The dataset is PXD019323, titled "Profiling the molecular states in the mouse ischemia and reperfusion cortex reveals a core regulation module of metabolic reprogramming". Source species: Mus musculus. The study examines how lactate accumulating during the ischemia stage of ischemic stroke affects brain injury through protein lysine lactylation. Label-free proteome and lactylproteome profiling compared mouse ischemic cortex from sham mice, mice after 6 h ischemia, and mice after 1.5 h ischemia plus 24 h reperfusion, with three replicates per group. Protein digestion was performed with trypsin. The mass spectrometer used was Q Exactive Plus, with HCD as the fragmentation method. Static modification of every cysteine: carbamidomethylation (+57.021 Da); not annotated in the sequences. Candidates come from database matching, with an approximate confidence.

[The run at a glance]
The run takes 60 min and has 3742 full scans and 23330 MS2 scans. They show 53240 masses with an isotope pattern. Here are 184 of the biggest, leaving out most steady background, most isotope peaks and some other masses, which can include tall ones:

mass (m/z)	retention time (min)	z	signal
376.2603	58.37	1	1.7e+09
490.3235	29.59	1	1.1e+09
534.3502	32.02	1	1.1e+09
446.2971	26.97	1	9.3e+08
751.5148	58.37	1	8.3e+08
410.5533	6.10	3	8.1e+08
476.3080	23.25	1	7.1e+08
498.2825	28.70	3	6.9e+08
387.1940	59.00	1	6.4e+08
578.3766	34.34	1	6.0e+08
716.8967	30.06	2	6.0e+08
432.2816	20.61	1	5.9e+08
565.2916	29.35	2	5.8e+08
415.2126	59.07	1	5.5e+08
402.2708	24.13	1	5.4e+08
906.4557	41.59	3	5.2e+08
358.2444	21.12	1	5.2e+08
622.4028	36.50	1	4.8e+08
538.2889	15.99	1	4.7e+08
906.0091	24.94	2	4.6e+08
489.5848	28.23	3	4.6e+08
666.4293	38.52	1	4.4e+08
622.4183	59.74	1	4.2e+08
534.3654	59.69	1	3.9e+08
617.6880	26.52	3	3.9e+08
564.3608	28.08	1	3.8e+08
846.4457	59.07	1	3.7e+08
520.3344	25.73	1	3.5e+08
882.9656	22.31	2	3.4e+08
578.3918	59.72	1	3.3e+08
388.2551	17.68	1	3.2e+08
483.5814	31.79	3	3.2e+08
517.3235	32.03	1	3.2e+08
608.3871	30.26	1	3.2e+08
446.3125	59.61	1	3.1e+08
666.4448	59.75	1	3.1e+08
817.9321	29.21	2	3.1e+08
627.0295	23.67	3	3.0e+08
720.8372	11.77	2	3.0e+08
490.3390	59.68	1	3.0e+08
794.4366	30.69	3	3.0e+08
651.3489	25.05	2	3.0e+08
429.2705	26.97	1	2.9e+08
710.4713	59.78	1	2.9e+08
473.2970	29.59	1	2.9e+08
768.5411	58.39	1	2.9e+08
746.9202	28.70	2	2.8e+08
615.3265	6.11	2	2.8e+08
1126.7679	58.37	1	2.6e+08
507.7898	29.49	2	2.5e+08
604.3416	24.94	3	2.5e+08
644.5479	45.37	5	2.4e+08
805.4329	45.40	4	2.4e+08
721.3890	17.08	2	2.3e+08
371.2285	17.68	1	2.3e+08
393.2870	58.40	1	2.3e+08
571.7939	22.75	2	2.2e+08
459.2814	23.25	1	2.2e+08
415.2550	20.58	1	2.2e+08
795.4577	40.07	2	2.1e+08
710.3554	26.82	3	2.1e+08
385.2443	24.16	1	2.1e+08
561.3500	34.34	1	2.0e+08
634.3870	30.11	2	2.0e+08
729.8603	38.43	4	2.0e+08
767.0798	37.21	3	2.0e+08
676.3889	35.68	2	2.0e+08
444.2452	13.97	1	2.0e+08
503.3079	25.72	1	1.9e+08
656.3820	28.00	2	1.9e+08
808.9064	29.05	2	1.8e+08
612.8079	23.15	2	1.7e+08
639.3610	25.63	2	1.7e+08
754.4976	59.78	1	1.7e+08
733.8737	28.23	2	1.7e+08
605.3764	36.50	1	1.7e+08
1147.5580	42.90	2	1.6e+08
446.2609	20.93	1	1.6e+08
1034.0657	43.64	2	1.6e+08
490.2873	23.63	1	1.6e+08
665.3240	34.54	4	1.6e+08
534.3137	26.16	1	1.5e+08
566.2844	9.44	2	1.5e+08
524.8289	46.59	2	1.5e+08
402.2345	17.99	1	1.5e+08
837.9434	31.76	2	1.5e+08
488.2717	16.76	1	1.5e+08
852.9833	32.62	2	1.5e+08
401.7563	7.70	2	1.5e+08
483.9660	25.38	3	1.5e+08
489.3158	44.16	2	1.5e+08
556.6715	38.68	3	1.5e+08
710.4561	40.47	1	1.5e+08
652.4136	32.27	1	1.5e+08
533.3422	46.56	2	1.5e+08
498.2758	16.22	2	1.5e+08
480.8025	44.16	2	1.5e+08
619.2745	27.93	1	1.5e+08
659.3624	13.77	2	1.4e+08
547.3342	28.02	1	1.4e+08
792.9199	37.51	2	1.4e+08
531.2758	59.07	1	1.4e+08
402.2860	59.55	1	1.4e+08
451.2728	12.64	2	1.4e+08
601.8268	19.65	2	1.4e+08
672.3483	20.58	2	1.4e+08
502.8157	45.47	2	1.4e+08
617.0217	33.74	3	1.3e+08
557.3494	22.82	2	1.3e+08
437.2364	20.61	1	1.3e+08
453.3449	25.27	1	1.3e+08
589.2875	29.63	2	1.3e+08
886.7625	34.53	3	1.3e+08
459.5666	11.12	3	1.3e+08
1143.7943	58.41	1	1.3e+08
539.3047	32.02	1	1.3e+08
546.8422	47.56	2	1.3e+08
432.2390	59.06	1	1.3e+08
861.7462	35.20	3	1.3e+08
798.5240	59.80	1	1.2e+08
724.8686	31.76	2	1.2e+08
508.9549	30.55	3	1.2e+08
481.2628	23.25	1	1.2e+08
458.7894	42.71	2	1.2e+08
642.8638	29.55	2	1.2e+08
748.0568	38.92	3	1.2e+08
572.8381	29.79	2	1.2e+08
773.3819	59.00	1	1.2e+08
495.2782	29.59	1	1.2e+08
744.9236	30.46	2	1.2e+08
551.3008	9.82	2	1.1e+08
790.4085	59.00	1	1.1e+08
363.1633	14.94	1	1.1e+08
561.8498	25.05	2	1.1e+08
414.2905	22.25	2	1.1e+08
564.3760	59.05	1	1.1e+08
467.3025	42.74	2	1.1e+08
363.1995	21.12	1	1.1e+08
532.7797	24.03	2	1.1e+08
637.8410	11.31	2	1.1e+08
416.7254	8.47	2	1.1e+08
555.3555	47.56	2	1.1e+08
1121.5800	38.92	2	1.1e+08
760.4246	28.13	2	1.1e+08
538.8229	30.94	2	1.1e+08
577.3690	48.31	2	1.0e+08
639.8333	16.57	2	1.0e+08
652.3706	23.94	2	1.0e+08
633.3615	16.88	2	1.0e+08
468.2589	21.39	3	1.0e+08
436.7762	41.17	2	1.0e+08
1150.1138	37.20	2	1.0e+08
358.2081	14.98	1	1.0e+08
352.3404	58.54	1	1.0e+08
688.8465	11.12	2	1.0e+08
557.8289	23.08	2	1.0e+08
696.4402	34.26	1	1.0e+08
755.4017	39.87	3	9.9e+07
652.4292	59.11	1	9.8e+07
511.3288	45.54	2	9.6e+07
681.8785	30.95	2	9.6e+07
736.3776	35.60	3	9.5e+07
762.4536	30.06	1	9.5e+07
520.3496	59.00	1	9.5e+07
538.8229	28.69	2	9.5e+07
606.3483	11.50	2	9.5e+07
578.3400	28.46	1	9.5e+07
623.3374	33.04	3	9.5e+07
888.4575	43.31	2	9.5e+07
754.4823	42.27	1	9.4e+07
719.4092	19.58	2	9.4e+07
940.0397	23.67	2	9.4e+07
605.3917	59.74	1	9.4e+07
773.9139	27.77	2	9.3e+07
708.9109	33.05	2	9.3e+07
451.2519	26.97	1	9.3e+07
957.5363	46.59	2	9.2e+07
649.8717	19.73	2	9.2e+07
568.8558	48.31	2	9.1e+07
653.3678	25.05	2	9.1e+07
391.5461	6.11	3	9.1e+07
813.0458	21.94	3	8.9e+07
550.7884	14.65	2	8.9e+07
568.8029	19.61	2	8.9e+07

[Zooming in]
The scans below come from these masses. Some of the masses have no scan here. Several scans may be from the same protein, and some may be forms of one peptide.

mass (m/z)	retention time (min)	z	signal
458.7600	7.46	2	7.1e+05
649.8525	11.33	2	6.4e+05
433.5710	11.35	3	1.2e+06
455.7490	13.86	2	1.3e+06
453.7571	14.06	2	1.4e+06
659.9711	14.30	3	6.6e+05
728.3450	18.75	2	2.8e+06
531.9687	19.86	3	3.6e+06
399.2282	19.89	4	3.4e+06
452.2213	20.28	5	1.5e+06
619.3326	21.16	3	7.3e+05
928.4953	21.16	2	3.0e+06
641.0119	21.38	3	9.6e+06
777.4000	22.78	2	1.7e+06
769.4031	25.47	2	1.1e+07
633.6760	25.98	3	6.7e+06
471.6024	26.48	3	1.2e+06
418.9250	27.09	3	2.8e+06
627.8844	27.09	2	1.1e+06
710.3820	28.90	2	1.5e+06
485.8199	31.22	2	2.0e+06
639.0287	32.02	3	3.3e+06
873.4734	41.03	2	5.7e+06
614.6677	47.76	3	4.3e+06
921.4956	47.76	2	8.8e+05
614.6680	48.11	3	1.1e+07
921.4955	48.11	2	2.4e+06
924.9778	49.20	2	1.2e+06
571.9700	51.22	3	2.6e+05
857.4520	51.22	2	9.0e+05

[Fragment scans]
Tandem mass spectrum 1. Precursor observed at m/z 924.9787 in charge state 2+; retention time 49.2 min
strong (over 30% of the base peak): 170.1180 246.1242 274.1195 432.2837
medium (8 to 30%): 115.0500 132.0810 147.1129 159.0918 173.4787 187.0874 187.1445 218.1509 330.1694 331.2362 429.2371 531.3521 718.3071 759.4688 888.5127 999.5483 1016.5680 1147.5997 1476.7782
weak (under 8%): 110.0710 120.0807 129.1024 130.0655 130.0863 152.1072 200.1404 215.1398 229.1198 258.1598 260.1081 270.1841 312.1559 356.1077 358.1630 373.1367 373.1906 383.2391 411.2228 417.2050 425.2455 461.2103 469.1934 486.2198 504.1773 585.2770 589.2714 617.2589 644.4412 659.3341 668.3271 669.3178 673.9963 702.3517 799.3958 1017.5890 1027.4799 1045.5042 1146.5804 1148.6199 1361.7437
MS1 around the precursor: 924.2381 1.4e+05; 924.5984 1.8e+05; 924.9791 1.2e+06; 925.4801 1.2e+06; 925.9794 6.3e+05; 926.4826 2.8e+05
Explained peaks: b2 (274.12), a2 (246.12), y4 (432.28), internal TL-CO (187.14), y2 (218.15), internal DK[+86.0368] (330.17), y9 (1016.57), y10 (1147.60), internal VDK[+86.0368] (429.24), y5 (531.35), y12 (1476.78), y3 (331.24), y1 (147.11), y8 (888.51), y9-NH3 (999.55), y7 (759.47), imm. W (159.09), internal QED (373.14), y1-H2O (129.10), y6 (644.44), b3 (373.19), internal DK[+86.0368]M (461.21), y1-NH3 (130.09), internal EDL (358.16), internal MQ (260.11), internal QEDL (486.22), y11 (1361.74), internal TL (215.14), b5 (702.35), internal MQED (504.18), internal DL (229.12), internal DK[+86.0368]MQ (589.27), y2-H2O (200.14)
Interpretation: SWVDK[+86.0368]MQEDLVTLAK 0.90

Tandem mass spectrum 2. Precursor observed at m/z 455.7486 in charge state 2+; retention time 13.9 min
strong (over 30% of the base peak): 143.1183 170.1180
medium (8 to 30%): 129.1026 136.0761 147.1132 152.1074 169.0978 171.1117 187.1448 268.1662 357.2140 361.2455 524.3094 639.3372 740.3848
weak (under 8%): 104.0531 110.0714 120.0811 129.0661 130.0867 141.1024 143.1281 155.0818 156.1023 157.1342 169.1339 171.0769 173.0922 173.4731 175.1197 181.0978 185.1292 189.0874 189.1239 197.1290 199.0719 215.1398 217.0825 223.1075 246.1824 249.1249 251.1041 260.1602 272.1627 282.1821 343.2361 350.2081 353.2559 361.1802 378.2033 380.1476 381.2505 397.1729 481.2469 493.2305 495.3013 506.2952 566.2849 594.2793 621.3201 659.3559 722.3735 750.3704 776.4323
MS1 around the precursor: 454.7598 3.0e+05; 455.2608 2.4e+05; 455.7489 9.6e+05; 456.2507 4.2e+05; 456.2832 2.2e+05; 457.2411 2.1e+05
Explained peaks: a2 (143.12), y2 (361.25), y5 (740.38), internal IT-CO (187.14), imm. Y (136.08), y3 (524.31), y1 (147.11), y1-H2O (129.10), y4 (639.34), b2 (171.11), y1-NH3 (130.09), internal IT-H2O (197.13), internal TD (217.08), internal YK[+86.0368] (378.20), y2-H2O (343.24), internal TDY (380.15), internal DYK[+86.0368] (493.23), internal TD-CO (189.09), internal TDYK[+86.0368] (594.28), y5-H2O (722.37), internal YK[+86.0368]-CO (350.21), b3 (272.16), internal TD-H2O (199.07), internal IT (215.14), y4-H2O (621.32), y3-H2O (506.30)
Interpretation: GITDYK[+86.0368]K 0.90

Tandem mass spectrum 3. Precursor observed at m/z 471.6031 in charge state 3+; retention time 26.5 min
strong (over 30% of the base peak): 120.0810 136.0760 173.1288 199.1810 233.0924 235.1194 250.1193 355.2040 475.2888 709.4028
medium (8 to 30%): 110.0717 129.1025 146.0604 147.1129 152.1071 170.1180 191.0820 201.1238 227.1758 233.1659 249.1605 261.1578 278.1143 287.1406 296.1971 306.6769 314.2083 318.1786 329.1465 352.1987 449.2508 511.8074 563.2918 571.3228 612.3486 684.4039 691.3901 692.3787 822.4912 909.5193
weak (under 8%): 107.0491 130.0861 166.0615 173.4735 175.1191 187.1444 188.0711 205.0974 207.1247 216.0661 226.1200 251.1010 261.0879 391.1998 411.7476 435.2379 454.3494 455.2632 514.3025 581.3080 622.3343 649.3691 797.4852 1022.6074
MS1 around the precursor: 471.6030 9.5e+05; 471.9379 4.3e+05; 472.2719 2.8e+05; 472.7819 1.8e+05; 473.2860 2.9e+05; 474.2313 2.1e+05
Explained peaks: y5 (709.40), a2 (250.12), imm. Y (136.08), y5++ (355.20), internal LL-CO (199.18), y3 (475.29), internal PH (235.12), internal LS-CO (173.13), y7 (909.52), y4 (612.35), internal LLS-H2O (296.20), internal LS (201.12), internal LL (227.18), internal PHK[+86.0368] (449.25), y2 (261.16), y4++ (306.68), y1-H2O (129.10), b2 (278.11), internal LLS (314.21), imm. H (110.07), y5-NH3 (692.38), y8++ (511.81), y1 (147.11), internal PHK[+86.0368]N (563.29), internal HK[+86.0368] (352.20), y6 (822.49), b3 (391.20), y8 (1022.61), b2-NH3 (261.09), y1-NH3 (130.09), internal PH-CO (207.12), y6++ (411.75), y7++ (455.26), internal SLPH (435.24)
Interpretation: NYLLSLPHK[+86.0368]NK 0.90

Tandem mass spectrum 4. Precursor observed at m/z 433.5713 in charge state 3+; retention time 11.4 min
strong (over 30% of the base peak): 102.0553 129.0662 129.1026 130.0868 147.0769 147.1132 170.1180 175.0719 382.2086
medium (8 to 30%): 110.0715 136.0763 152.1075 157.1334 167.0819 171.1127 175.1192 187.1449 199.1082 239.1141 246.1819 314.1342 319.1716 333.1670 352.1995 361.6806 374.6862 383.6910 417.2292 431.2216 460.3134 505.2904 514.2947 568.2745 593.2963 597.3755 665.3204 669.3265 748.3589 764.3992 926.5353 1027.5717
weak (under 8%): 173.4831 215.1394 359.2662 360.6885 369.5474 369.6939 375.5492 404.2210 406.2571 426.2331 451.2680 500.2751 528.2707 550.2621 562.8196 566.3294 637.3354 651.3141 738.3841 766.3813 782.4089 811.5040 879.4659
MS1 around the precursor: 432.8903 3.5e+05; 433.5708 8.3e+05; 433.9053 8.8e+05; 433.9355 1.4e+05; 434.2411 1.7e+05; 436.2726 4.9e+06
Explained peaks: a2 (147.08), y1 (147.11), y1-H2O (129.10), b2 (175.07), y1-NH3 (130.09), y2 (246.18), imm. H (110.07), y4 (460.31), internal HTL (352.20), y5 (597.38), internal TDK[+86.0368]H (568.27), y8 (1027.57), y8++ (514.29), internal PTD (314.13), y7 (926.54), y8-H2O++ (505.29), y3 (359.27), y6++ (406.26), internal PTDK[+86.0368] (528.27), y6 (811.50), internal HTLV (451.27), y9++ (562.82), internal K[+86.0368]HTL (566.33), y9+++ (375.55)
Interpretation: SSPTDK[+86.0368]HTLVK 0.90

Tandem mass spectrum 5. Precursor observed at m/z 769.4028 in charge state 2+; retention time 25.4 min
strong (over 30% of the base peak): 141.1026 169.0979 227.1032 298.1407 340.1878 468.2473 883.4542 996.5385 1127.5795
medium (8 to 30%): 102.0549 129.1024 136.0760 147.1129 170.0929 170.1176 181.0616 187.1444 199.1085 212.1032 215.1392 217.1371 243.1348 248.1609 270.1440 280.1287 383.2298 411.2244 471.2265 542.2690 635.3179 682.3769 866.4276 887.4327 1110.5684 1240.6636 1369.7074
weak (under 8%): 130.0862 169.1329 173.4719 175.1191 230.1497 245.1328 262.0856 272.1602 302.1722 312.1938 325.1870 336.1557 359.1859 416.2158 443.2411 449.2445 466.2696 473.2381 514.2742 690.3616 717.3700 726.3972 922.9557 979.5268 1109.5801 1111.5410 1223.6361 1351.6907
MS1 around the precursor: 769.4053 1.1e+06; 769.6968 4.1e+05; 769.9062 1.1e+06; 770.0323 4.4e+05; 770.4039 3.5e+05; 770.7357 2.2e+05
Explained peaks: b3 (298.14), internal PE (227.10), b10 (1127.58), b2 (169.10), a2 (141.10), y7 (883.45), y8 (996.54), internal PEI (340.19), y4 (468.25), internal PE-CO (199.11), b4 (411.22), y1-H2O (129.10), y10 (1240.66), a4 (383.23), y2 (248.16), y5 (682.38), y11 (1369.71), internal PEIM (471.23), y1 (147.11), b3-H2O (280.13), internal EI (243.13), a3 (270.14), internal EI-CO (215.14), internal IM-CO (217.14), y7-NH3 (866.43), imm. E (102.05), b5 (542.27), imm. Y (136.08), internal IM (245.13), y2-H2O (230.15), a5 (514.27), y1-NH3 (130.09), y11-H2O (1351.69), internal NSK[+86.0368]G (473.24), internal SK[+86.0368] (302.17), internal NSK[+86.0368] (416.22), internal K[+86.0368]G (272.16), y10-NH3 (1223.64)
Interpretation: APEIMLNSK[+86.0368]GYTK 0.90

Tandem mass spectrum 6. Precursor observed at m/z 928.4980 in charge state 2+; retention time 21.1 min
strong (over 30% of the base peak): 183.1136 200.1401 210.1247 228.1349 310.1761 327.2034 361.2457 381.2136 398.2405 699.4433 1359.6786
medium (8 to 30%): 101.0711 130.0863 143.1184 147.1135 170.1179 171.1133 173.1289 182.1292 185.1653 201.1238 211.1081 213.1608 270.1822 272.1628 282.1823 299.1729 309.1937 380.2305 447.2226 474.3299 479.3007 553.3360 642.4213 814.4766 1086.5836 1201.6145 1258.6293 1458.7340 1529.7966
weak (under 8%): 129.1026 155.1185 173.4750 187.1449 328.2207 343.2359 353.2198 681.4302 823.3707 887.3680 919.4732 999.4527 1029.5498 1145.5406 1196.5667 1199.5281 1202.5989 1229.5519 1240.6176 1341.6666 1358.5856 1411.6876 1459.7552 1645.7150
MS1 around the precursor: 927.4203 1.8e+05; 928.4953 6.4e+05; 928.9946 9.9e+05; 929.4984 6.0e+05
Explained peaks: a2 (200.14), y6 (699.44), b2 (228.13), b3-NH3 (310.18), y2 (361.25), b3 (327.20), b4 (398.24), y13 (1359.68), internal VT-H2O (183.11), b4-NH3 (381.21), b2-H2O (210.12), y5 (642.42), y12 (1258.63), y10 (1086.58), b3-H2O (309.19), b4-H2O (380.23), internal PAL (282.18), y7 (814.48), internal VA (171.11), y3 (474.33), y1 (147.11), y14 (1458.73), internal VVA (270.18), b2-NH3 (211.11), internal VT (201.12), y15 (1529.80), a1 (101.07), internal VA-CO (143.12), y11 (1201.61), b5-H2O (479.30), internal AVT (272.16), internal VT-CO (173.13), y1-NH3 (130.09), y1-H2O (129.10), y13-H2O (1341.67), b13-H2O (1196.57), y12-H2O (1240.62), y2-H2O (343.24)
Interpretation: QVVAVTGDGTNDGPALK[+86.0368]K 0.90

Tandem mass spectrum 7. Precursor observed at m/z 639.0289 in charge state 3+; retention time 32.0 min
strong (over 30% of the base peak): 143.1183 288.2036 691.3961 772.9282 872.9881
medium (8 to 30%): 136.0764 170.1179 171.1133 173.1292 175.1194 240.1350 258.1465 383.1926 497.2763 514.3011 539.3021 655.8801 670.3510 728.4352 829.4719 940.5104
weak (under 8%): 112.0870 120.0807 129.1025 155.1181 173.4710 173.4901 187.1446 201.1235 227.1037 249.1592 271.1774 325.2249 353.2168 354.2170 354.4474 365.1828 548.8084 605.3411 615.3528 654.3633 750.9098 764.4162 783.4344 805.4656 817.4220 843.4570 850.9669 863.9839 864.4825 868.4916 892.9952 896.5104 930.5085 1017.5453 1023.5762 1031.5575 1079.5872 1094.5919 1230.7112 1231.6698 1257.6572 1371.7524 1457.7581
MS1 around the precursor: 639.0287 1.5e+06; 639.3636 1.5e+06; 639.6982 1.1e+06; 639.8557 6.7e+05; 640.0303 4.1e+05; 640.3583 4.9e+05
Explained peaks: y12++ (772.93), a2 (143.12), y14++ (872.99), y11++ (691.40), y2 (288.20), y13++ (829.47), y8 (940.51), b2 (171.11), internal LS-CO (173.13), y6 (728.44), y1 (175.12), imm. Y (136.08), b3-H2O (240.14), y10++ (655.88), b3 (258.15), y4 (514.30), y4-NH3 (497.28), y9++ (548.81), internal LS (201.12), y14-NH3++ (864.48), b6 (605.34), y12-NH3++ (764.42), y7 (843.46), internal PE (227.10), y2-NH3 (271.18), y14-H2O++ (863.98), imm. R-NH3 (112.09), y5 (615.35), y9-NH3 (1079.59), b4-H2O (353.22)
Interpretation: GLSLYAK[+86.0368]RPDITPELR 0.90

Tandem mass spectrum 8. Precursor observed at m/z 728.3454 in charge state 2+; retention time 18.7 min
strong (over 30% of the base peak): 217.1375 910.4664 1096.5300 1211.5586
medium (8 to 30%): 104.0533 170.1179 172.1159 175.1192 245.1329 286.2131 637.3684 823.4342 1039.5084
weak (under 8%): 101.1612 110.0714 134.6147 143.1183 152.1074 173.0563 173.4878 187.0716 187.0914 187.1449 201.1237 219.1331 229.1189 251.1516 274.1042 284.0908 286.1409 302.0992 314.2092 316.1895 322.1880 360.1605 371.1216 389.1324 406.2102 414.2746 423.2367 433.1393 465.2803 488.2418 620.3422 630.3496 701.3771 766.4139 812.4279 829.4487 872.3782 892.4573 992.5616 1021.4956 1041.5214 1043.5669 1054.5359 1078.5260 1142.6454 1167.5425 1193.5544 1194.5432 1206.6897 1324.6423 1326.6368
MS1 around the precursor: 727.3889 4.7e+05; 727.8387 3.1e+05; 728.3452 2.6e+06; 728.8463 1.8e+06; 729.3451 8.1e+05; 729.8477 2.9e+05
Explained peaks: a2 (217.14), y10 (1211.56), y7 (910.47), y9 (1096.53), y6 (823.43), imm. M (104.05), y4 (637.37), y1 (175.12), b2 (245.13), y8 (1039.51), y10-H2O (1193.55), internal DGE (302.10), y3 (423.24), y2 (322.19), y11 (1324.64), y5 (766.41), b3 (360.16), internal DG (173.06), internal GE (187.07), y9-H2O (1078.53), y7-H2O (892.46), internal ID (229.12), internal IDG (286.14), internal GES (274.10), y4-NH3 (620.34), y3-NH3 (406.21), internal ID-CO (201.12), y8-H2O (1021.50), internal K[+86.0368]T (316.19), internal DGES (389.13), internal DGE-H2O (284.09)
Interpretation: MIDGESGEK[+86.0368]TFR 0.90

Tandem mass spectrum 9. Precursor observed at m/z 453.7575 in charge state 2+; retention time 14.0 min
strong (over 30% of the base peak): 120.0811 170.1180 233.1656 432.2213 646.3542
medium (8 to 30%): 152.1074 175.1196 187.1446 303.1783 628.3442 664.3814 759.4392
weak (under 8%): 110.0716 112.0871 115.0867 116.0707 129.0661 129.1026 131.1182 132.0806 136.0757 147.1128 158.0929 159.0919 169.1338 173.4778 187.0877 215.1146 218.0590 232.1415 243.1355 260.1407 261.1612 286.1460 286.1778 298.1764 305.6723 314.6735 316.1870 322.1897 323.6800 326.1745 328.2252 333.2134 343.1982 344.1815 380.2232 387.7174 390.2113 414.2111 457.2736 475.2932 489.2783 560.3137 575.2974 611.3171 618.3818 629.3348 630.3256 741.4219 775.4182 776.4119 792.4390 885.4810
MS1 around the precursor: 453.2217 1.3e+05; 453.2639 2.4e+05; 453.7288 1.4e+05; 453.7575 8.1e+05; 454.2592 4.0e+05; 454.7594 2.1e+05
Explained peaks: y5 (646.35), imm. F (120.08), y4 (432.22), a2 (233.17), y6 (759.44), y3 (303.18), y1 (175.12), y5-H2O (628.34), y5++ (323.68), y1-NH3 (158.09), y2 (232.14), internal K[+86.0368]E (344.18), internal K[+86.0368]E-CO (316.19), y4-H2O (414.21), y2-NH3 (215.11), b2 (261.16), b3 (475.29), y6++ (380.22), internal AG (129.07), imm. R-NH3 (112.09), internal LK[+86.0368] (328.23), internal K[+86.0368]E-H2O (326.17), y5-H2O++ (314.67), y6-H2O (741.42)
Interpretation: FLK[+86.0368]EAGR 0.90

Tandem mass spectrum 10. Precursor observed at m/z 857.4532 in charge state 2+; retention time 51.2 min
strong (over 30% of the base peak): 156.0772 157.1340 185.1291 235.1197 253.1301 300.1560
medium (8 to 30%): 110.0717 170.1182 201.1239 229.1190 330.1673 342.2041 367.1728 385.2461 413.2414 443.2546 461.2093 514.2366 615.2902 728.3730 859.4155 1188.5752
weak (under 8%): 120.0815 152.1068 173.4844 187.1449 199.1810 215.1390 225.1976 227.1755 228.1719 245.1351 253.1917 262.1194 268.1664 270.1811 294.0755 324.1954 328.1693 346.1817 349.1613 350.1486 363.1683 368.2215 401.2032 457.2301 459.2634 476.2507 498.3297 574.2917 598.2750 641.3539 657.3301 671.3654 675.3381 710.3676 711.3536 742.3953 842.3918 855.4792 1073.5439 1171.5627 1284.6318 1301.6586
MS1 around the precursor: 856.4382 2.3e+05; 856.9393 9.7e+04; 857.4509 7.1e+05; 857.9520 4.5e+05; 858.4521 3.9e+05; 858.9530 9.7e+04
Explained peaks: b3 (300.16), y2 (253.13), y1 (156.08), a2 (157.13), b2 (185.13), y2-H2O (235.12), internal LD (229.12), y5 (615.29), b4 (413.24), internal LD-CO (201.12), internal DK[+86.0368] (330.17), internal LDL (342.20), a4 (385.25), y3 (367.17), y6 (728.37), internal DK[+86.0368]M (461.21), y4 (514.24), imm. H (110.07), y9 (1188.58), internal LDK[+86.0368] (443.25), y7 (859.42), internal LT-CO (187.14), internal K[+86.0368]M (346.18), y8 (1073.54), internal LDK[+86.0368]M (574.29), imm. F (120.08), y3-H2O (349.16), y6-NH3 (711.35), internal TFN (363.17), b6 (641.35), internal FN (262.12), internal DLLD (457.23), internal K[+86.0368]ML (459.26), internal LTFN (476.25), internal LL-CO (199.18), internal LT (215.14), y10 (1301.66), y7-NH3 (842.39), y3-NH3 (350.15), y10-NH3 (1284.63), internal LL (227.18), y6-H2O (710.37), b7 (855.48)
Interpretation: ALDLLDK[+86.0368]MLTFNPH 0.90

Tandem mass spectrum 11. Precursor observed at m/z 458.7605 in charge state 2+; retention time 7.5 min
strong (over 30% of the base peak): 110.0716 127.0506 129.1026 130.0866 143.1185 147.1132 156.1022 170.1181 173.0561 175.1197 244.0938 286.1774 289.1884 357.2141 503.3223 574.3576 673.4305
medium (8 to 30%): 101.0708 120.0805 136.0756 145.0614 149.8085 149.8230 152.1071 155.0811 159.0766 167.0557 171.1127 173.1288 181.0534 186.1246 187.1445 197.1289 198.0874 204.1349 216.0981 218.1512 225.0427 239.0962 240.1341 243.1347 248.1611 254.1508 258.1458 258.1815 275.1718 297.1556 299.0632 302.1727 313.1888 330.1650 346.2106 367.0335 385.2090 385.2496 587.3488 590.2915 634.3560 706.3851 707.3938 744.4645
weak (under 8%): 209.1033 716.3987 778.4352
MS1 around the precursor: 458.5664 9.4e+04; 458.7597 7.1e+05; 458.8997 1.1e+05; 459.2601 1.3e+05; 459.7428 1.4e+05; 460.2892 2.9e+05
Explained peaks: y5 (574.36), y1-H2O (129.10), b3 (244.09), y3 (289.19), y1 (147.11), internal AK[+86.0368]A (357.21), y1-NH3 (130.09), y6 (673.43), y4 (503.32), b2 (173.06), y2 (218.15), a2 (145.06), y7 (744.46), a3 (216.10)
Interpretation: GDAVAK[+86.0368]AAK 0.90

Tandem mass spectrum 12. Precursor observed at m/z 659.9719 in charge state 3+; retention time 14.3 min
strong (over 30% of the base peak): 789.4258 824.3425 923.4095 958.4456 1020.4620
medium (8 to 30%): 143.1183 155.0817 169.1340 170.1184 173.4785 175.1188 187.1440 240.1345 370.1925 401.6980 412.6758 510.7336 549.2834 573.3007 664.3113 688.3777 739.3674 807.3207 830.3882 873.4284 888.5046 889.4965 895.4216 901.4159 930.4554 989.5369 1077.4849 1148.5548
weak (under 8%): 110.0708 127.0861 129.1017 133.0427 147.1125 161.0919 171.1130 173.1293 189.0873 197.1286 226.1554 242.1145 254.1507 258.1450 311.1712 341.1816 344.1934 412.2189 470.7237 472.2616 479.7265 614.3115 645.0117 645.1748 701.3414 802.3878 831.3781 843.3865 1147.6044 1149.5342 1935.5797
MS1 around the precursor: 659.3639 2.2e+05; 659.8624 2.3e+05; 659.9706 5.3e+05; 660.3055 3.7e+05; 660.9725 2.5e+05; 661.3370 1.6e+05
Explained peaks: y5 (824.34), b9 (958.45), y7 (1020.46), y6 (923.41), internal PV-CO (169.13), y4 (664.31), y8 (1077.48), y3 (549.28), y7++ (510.73), a8 (873.43), b5 (573.30), a9 (930.46), internal GP (155.08), y1 (175.12), b8 (901.42), b7 (830.39), y14++ (895.42), y5-NH3 (807.32), y5++ (412.68), imm. C(cam) (133.04), a7 (802.39), internal PV (197.13), internal GP-CO (127.09), b2 (189.09), a2 (161.09), b9-H2O++ (470.72), b9++ (479.73), internal GPV (254.15)
Interpretation: TSIRDPCAGPVCDCK[+86.0368]R 0.90

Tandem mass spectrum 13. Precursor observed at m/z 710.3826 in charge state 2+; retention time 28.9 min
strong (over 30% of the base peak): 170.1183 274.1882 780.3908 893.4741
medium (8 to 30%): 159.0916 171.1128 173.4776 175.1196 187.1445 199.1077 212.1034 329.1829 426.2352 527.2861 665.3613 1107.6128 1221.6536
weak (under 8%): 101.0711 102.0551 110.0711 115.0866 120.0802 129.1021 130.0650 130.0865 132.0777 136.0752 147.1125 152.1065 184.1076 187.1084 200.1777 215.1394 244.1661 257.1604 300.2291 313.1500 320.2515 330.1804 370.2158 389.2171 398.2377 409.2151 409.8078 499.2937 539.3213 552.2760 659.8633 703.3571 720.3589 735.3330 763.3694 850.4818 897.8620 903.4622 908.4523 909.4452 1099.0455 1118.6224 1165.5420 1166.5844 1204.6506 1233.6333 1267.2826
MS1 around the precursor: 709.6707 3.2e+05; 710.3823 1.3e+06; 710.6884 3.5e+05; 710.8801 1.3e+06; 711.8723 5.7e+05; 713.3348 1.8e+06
Explained peaks: y2 (274.19), y6 (780.39), y7 (893.47), y5 (665.36), y8 (1107.61), y9 (1221.65), y1 (175.12), a2 (171.11), b2 (199.11), b7-NH3++ (426.24), internal NK[+86.0368] (329.18), b4 (527.29), internal PN (212.10), y10++ (659.86), imm. Y (136.08), y4 (552.28), y3 (389.22), b3 (313.15), y2-NH3 (257.16), internal PNK[+86.0368]I (539.32), y6-NH3 (763.37), b7-H2O (850.48), internal PN-CO (184.11)
Interpretation: TPNK[+86.0368]IDLYDVR 0.90

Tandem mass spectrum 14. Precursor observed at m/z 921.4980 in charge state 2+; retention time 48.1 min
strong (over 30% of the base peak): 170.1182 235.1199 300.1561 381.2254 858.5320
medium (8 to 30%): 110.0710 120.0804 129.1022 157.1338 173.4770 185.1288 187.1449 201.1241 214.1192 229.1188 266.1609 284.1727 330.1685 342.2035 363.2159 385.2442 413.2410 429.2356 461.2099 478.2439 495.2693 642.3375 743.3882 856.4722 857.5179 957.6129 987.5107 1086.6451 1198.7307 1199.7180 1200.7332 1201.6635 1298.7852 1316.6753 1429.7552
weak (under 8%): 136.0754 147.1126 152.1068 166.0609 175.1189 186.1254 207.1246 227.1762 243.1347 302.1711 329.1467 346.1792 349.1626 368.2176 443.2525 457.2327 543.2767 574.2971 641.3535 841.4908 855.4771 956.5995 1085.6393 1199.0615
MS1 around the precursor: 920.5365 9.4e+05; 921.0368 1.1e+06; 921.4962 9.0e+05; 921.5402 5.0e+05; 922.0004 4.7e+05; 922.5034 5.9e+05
Relative to scan 10, this peptide measures about 128.09 Da heavier. Shared peaks include scan 10's b2, b3, b4, b6 and b7. Moved by the same mass: scan 10's y1 to 284.17 (y2 here), y2 to 381.23 (y3 here), y3 to 495.27 (y4 here), y4 to 642.34 (y5 here), y5 to 743.39 (y6 here).
Explained peaks: b3 (300.16), y3 (381.23), internal PH (235.12), b2 (185.13), y2 (284.17), y6 (743.39), a2 (157.13), y7 (856.47), y8 (987.51), y10 (1316.68), internal LD (229.12), b4 (413.24), internal DK[+86.0368] (330.17), y5 (642.34), internal LD-CO (201.12), internal LDL (342.20), a4 (385.24), y4 (495.27), y3-H2O (363.22), imm. H (110.07), y2-H2O (266.16), internal DK[+86.0368]M (461.21), y4-NH3 (478.24), y1-H2O (129.10), y11 (1429.76), imm. F (120.08), internal LDK[+86.0368] (443.25), internal K[+86.0368]M (346.18), internal DLLD (457.23), internal LL (227.18), internal PH-CO (207.12), b6 (641.35), internal NPH (349.16), b7 (855.48), internal DK[+86.0368]-CO (302.17), y1 (147.11)
Interpretation: ALDLLDK[+86.0368]MLTFNPHK 0.90

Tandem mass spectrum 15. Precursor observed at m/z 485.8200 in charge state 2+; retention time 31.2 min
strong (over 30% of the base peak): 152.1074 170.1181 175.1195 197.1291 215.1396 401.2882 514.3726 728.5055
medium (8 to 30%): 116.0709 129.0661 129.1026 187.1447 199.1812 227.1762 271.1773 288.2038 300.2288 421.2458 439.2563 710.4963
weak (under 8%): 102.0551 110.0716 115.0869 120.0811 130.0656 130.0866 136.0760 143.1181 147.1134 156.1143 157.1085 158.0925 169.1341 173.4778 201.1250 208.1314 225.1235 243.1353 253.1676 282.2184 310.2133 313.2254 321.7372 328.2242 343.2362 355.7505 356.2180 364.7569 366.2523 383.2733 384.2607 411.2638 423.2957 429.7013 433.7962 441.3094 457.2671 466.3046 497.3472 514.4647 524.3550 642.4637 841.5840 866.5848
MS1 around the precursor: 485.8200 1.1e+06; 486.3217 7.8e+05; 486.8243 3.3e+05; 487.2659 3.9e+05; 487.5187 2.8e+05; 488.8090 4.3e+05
Explained peaks: y4 (514.37), y3 (401.29), y5 (728.51), a2 (215.14), y1 (175.12), b3-H2O (439.26), y2 (288.20), internal IK[+86.0368]-CO (300.23), y2-NH3 (271.18), internal IL (227.18), internal IL-CO (199.18), y3-NH3 (384.26), internal IK[+86.0368] (328.22), internal IK[+86.0368]I (441.31), y5++ (364.76), y1-NH3 (158.09), b2-H2O (225.12), y4-NH3 (497.35), b3 (457.27), y6 (841.58), b2 (243.14), a1 (102.06), y1-H2O (157.11)
Interpretation: EIK[+86.0368]ILLR 0.90

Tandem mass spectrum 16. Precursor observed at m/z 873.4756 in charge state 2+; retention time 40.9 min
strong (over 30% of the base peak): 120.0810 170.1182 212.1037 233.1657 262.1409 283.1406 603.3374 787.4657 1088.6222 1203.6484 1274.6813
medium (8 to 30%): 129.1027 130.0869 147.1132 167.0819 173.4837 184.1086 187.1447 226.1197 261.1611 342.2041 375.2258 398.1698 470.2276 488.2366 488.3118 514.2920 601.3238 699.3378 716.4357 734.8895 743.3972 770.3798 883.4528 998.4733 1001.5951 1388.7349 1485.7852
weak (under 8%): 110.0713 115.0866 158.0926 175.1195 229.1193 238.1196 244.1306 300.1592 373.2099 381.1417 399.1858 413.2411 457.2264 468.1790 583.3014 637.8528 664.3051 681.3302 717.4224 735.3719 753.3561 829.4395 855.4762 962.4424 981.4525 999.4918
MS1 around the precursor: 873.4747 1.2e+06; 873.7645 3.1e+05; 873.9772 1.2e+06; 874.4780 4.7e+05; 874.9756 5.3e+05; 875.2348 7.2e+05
Explained peaks: internal PN (212.10), imm. F (120.08), y10 (1203.65), a2 (233.17), internal PNA (283.14), y2 (262.14), y9 (1088.62), y11 (1274.68), y7 (787.47), y5 (603.34), y13++ (743.40), y4 (488.31), internal PNAD (398.17), y1 (147.11), y3 (375.23), y8 (1001.60), internal PN-CO (184.11), y12 (1388.73), y1-H2O (129.10), y1-NH3 (130.09), internal ADSK[+86.0368] (488.24), internal K[+86.0368]ALD (514.29), y13-NH3++ (734.89), y13 (1485.79), internal LDL (342.20), internal PNADSK[+86.0368] (699.34), b2 (261.16), y2-H2O (244.13), internal LD (229.12), internal ALD (300.16), y11++ (637.85), internal SK[+86.0368]A (373.21), internal ALDL (413.24)
Interpretation: LFPNADSK[+86.0368]ALDLLDK 0.90

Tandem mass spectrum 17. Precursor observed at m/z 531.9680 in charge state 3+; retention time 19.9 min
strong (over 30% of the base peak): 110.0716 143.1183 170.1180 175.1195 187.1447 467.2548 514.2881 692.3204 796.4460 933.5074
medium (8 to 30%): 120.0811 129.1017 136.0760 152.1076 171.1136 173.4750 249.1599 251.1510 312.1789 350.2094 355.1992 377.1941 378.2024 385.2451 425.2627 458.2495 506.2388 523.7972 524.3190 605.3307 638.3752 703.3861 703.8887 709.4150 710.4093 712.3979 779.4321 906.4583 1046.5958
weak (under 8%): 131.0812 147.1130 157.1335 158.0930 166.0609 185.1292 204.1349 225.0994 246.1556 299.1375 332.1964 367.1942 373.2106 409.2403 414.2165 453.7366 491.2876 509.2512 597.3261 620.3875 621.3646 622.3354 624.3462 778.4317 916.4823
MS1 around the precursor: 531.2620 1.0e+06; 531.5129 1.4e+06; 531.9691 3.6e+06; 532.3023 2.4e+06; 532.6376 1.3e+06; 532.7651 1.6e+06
Explained peaks: a2 (143.12), y7 (796.45), imm. H (110.07), y8++ (467.25), y8 (933.51), y1 (175.12), internal K[+86.0368]Y-CO (350.21), imm. Y (136.08), y6 (709.42), y11++ (712.40), y5 (638.38), y3 (425.26), y2 (312.18), y10++ (605.33), y8-H2O++ (458.25), internal K[+86.0368]Y (378.20), b3 (385.25), y9++ (523.80), b2 (171.11), internal IH (251.15), y9 (1046.60), y11-NH3++ (703.89), y11-H2O++ (703.39), internal LK[+86.0368]Y (491.29), internal HS (225.10), internal YIH (414.22), y8-NH3 (916.48), y7-H2O (778.43), y1-NH3 (158.09)
Interpretation: GLK[+86.0368]YIHSANVLHR 0.90

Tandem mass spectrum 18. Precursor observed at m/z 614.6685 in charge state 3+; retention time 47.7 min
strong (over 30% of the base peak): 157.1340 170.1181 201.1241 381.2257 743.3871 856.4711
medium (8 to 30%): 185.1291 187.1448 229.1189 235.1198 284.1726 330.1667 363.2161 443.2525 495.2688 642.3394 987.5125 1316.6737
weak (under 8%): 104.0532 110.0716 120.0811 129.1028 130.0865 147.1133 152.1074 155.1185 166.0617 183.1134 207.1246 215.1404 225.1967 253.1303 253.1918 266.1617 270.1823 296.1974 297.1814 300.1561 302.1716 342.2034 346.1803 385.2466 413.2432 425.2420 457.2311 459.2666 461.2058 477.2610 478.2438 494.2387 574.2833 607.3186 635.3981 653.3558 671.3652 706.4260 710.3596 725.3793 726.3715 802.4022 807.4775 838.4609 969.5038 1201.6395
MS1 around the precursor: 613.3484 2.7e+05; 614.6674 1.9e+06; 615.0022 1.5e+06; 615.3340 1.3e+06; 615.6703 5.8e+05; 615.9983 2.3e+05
Same neutral mass as scan 14, in a different charge state and at about the same time. Recurring here: that scan's y2, y3, y4, y5, y6, y7, y8 and y10.
Explained peaks: a2 (157.13), y3 (381.23), internal LD-CO (201.12), y6 (743.39), y7 (856.47), internal LD (229.12), y8 (987.51), internal PH (235.12), y2 (284.17), internal LDK[+86.0368] (443.25), b2 (185.13), y5 (642.34), internal DK[+86.0368] (330.17), internal LT-CO (187.14), y4 (495.27), y3-H2O (363.22), y10 (1316.67), y2-H2O (266.16), internal DLLD (457.23), internal DK[+86.0368]M (461.21), imm. H (110.07), internal LDL (342.20), y9 (1201.64), y4-NH3 (478.24), internal PH-CO (207.12), y1 (147.11), imm. F (120.08), b7-NH3 (838.46), imm. M (104.05), internal K[+86.0368]M (346.18), a4 (385.25), y1-NH3 (130.09), b8-NH3 (969.50), y6-H2O (725.38), b3 (300.16), internal LT (215.14), y1-H2O (129.10), internal K[+86.0368]ML (459.27), internal DK[+86.0368]-CO (302.17), b4 (413.24), y4-H2O (477.26)
Interpretation: ALDLLDK[+86.0368]MLTFNPHK 0.90

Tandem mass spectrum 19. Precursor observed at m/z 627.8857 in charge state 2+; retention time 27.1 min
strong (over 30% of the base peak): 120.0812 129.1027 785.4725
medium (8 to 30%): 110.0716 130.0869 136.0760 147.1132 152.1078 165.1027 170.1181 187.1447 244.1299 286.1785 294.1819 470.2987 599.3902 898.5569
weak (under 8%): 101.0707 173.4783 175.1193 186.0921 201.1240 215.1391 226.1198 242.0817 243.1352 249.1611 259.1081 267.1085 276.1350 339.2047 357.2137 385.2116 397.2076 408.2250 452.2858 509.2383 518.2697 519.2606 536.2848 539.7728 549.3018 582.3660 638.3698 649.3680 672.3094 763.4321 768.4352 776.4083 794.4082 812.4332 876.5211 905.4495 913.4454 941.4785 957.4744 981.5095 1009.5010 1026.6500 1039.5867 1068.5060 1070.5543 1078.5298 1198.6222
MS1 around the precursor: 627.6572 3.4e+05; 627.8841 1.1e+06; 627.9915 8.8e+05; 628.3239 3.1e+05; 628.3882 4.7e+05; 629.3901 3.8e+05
Explained peaks: y5 (785.47), y4 (599.39), y6 (898.56), b4 (470.30), y1 (175.12), b3 (357.21), b3-H2O (339.20), b4-H2O (452.29), y5-NH3 (768.44), y7 (1026.65), y4-NH3 (582.37), a2 (201.12), b5-H2O (638.37)
Interpretation: IDKIWPK[+86.0368]LR 0.45 / LDKIWPK[+86.0368]LR 0.45
These differ only by I and L, which have the same mass.

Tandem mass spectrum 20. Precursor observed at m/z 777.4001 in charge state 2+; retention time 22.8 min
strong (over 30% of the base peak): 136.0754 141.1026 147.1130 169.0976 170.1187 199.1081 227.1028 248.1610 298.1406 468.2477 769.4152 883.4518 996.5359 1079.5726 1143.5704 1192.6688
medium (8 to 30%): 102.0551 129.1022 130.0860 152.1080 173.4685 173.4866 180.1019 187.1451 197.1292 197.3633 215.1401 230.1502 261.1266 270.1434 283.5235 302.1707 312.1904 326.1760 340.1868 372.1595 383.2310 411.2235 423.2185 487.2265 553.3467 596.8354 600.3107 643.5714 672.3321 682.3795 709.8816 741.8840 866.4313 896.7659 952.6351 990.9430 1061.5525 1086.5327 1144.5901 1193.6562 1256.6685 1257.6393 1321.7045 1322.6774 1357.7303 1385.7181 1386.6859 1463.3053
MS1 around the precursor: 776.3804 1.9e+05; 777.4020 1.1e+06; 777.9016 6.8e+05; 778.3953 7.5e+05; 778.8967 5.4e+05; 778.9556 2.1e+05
Relative to scan 5, the neutral mass is about 15.99 Da heavier. Shared peaks include scan 5's b3, b4, y1, y2, y4, y5, y7 and y8. Moved by the same mass: scan 5's b10 to 1143.57, y10 to 1256.67, y11 to 1385.72.
Explained peaks: b3 (298.14), internal PE (227.10), b2 (169.10), y8 (996.54), a2 (141.10), y9-CH4SO (1079.57), y4 (468.25), y7 (883.45), y6 (769.42), internal PE-CO (199.11), b10 (1143.57), imm. Y (136.08), y2 (248.16), y1 (147.11), internal PEI (340.19), y1-H2O (129.10), y11-CH4SO (1321.70), y5 (682.38), y12++ (741.88), y1-NH3 (130.09), y10 (1256.67), a4 (383.23), b4 (411.22), internal PEIM[+15.9949] (487.23), imm. E (102.06), y2-H2O (230.15), y12-CH4SO++ (709.88), internal IM[+15.9949] (261.13), y7-NH3 (866.43), a3 (270.14), b9 (1086.53), internal PEIM[+15.9949]L (600.31), y11 (1385.72), internal SK[+86.0368] (302.17)
Interpretation: APEIM[+15.9949]LNSK[+86.0368]GYTK 0.90

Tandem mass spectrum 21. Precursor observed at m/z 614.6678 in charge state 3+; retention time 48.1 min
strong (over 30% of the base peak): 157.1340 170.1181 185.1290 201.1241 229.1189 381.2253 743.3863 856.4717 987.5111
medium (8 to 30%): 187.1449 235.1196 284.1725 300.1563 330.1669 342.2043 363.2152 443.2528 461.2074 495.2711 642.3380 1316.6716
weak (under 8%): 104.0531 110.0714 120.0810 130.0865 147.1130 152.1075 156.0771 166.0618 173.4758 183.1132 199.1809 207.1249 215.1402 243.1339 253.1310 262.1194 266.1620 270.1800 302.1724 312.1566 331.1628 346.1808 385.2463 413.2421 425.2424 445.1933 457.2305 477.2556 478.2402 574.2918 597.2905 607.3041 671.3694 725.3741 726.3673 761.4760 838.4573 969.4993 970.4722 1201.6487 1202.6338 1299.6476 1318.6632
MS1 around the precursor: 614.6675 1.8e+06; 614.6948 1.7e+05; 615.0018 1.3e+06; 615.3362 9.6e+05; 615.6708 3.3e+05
The same neutral mass as scan 14, in a different charge state and at about the same time. Recurring here: scan 14's y2, y3, y4, y5, y6, y7, y8 and y10.
Explained peaks: a2 (157.13), y3 (381.23), internal LD-CO (201.12), y6 (743.39), internal LD (229.12), y7 (856.47), b2 (185.13), y8 (987.51), b3 (300.16), internal PH (235.12), internal DK[+86.0368] (330.17), y2 (284.17), internal LDK[+86.0368] (443.25), y5 (642.34), internal LT-CO (187.14), y10 (1316.67), y4 (495.27), internal LDL (342.20), internal DK[+86.0368]M (461.21), y3-H2O (363.22), y9 (1201.65), y2-H2O (266.16), imm. H (110.07), b4 (413.24), y4-NH3 (478.24), y1 (147.11), internal DLLD (457.23), internal PH-CO (207.12), internal LDK[+86.0368]M (574.29), b7-NH3 (838.46), imm. M (104.05), b8-NH3 (969.50), internal DK[+86.0368]-CO (302.17), internal K[+86.0368]M (346.18), internal LT (215.14), a4 (385.25), imm. F (120.08), internal FN (262.12), y10-NH3 (1299.65), y6-H2O (725.37), y4-H2O (477.26), y1-NH3 (130.09)
Interpretation: ALDLLDK[+86.0368]MLTFNPHK 0.90

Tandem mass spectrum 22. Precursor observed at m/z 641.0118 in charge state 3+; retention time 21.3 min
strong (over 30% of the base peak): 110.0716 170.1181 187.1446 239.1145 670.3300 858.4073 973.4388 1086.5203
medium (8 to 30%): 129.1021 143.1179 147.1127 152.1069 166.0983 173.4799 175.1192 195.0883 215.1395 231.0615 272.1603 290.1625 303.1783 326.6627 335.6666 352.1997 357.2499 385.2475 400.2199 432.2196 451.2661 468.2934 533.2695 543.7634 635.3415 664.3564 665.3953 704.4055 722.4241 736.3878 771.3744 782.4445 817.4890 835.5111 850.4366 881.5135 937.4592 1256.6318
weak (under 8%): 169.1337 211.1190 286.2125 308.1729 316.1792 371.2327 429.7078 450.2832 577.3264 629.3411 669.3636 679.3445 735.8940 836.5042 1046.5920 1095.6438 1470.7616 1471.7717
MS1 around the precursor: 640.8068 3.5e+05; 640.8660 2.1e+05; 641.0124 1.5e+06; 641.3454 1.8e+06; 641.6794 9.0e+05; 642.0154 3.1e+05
Explained peaks: imm. H (110.07), y8 (973.44), b2 (239.11), internal TL-CO (187.14), y5 (670.33), y9 (1086.52), y7 (858.41), y4 (533.27), y11 (1256.63), y2 (303.18), b6 (722.42), y1 (175.12), b4 (451.27), b7 (835.51), y5++ (335.67), b6-H2O (704.41), internal K[+86.0368]GI (385.25), y6 (771.37), precursor-NH3+++ (635.34), internal TL (215.14), y5-H2O++ (326.66), y3 (432.22), y9++ (543.76), b7-H2O (817.49), b3 (352.20), b5 (665.40), internal K[+86.0368]G (272.16), a2 (211.12), y7++ (429.71), b13-H2O (1471.77), y12 (1470.76), y12++ (735.89), internal VK[+86.0368]G (371.23), b9-NH3 (1046.59)
Interpretation: HTLVK[+86.0368]GIIDSTHTEQR 0.90

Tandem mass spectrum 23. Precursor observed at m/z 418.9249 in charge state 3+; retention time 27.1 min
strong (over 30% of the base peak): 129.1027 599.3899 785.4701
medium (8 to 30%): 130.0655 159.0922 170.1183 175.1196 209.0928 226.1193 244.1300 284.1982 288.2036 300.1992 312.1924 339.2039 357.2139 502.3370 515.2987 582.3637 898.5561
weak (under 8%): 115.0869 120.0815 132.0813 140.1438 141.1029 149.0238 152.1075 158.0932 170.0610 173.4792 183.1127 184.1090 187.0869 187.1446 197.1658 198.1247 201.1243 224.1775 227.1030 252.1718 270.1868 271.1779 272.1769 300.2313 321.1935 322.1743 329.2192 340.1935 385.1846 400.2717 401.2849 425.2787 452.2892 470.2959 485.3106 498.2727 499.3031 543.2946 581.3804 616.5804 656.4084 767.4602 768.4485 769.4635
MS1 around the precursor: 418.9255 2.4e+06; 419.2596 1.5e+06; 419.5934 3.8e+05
Explained peaks: y4 (599.39), y5 (785.47), internal DK (244.13), y6 (898.56), y1 (175.12), imm. W (159.09), b3 (357.21), y3 (502.34), y2 (288.20), y4-NH3 (582.36), internal PK[+86.0368] (312.19), b3-H2O (339.20), internal PK[+86.0368]-CO (284.20), y4++ (300.20), y5-NH3 (768.45), b4 (470.30), internal DKIW (543.29), internal WPK[+86.0368] (498.27), internal PK[+86.0368]L (425.28), y4-H2O (581.38), y3-NH3 (485.31), y2-NH3 (271.18), a3 (329.22), b4-H2O (452.29), a2 (201.12), y1-NH3 (158.09)
Interpretation: IDKIWPK[+86.0368]LR 0.45 / LDKIWPK[+86.0368]LR 0.45
These differ only by I and L, which have the same mass.

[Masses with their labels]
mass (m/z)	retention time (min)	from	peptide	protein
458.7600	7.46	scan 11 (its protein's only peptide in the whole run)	GDAVAK[+86.0368]AAK	Psme1 (rests on one peptide)
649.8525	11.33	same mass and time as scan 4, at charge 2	SSPTDK[+86.0368]HTLVK	Atp2b2 (or a close relative)
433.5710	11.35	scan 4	SSPTDK[+86.0368]HTLVK	Atp2b2 (or a close relative)
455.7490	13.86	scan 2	GITDYK[+86.0368]K	Cacna2d1
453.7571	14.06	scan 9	FLK[+86.0368]EAGR	Atp2b2
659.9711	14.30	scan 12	TSIRDPCAGPVCDCK[+86.0368]R	Cacna2d1
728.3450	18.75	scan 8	MIDGESGEK[+86.0368]TFR	Cacna2d1
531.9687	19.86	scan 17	GLK[+86.0368]YIHSANVLHR	Mapk1 (or a close relative)
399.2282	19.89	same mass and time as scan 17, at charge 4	GLK[+86.0368]YIHSANVLHR	Mapk1 (or a close relative)
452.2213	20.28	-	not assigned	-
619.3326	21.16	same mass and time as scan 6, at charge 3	QVVAVTGDGTNDGPALK[+86.0368]K	Atp2b2 (or a close relative)
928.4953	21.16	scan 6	QVVAVTGDGTNDGPALK[+86.0368]K	Atp2b2 (or a close relative)
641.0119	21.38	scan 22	HTLVK[+86.0368]GIIDSTHTEQR	Atp2b2
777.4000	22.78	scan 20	APEIM[+15.9949]LNSK[+86.0368]GYTK	Mapk1 (or a close relative)
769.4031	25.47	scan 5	APEIMLNSK[+86.0368]GYTK	Mapk1 (or a close relative)
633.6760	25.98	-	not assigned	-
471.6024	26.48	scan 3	NYLLSLPHK[+86.0368]NK	Mapk1
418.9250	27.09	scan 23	IDKIWPK[+86.0368]LR (I or L uncertain)	Atp2b2 (or a close relative)
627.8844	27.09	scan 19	IDKIWPK[+86.0368]LR (I or L uncertain)	Atp2b2 (or a close relative)
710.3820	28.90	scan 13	TPNK[+86.0368]IDLYDVR	Cacna2d1
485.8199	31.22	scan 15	EIK[+86.0368]ILLR	Mapk1
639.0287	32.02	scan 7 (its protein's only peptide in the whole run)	GLSLYAK[+86.0368]RPDITPELR	Orm1 (rests on one peptide)
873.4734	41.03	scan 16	LFPNADSK[+86.0368]ALDLLDK	Mapk1
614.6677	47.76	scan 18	ALDLLDK[+86.0368]MLTFNPHK	Mapk1
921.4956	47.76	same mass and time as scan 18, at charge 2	ALDLLDK[+86.0368]MLTFNPHK	Mapk1
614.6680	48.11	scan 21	ALDLLDK[+86.0368]MLTFNPHK	Mapk1
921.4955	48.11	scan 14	ALDLLDK[+86.0368]MLTFNPHK	Mapk1
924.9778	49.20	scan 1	SWVDK[+86.0368]MQEDLVTLAK	Cacna2d1
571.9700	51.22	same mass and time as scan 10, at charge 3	ALDLLDK[+86.0368]MLTFNPH	Mapk1
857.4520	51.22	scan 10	ALDLLDK[+86.0368]MLTFNPH	Mapk1

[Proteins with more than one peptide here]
- Scans 1, 2, 8, 12 and 13: 5 peptides of Voltage-dependent calcium channel subunit alpha-2/delta-1 (Cacna2d1, O08532). These scans cover residues 35-49, 229-239, 329-335, 578-589 and 828-843 of its 1103 residues.
- Scans 3, 5, 10, 14, 15, 16, 17, 18, 20 and 21: 7 peptides of Mitogen-activated protein kinase 1 (Mapk1, P63085). These scans cover residues 69-75, 134-146, 193-205, 260-270 and 276-298 of its 358 residues. 2 of the peptides could also come from a close relative.
- Scans 4, 6, 9, 19, 22 and 23: 5 peptides of Plasma membrane calcium-transporting ATPase 2 (Atp2b2, Q9R0K7). These scans cover residues 733-741, 746-785 and 1046-1052 of its 1198 residues. 3 of the peptides could also come from a close relative.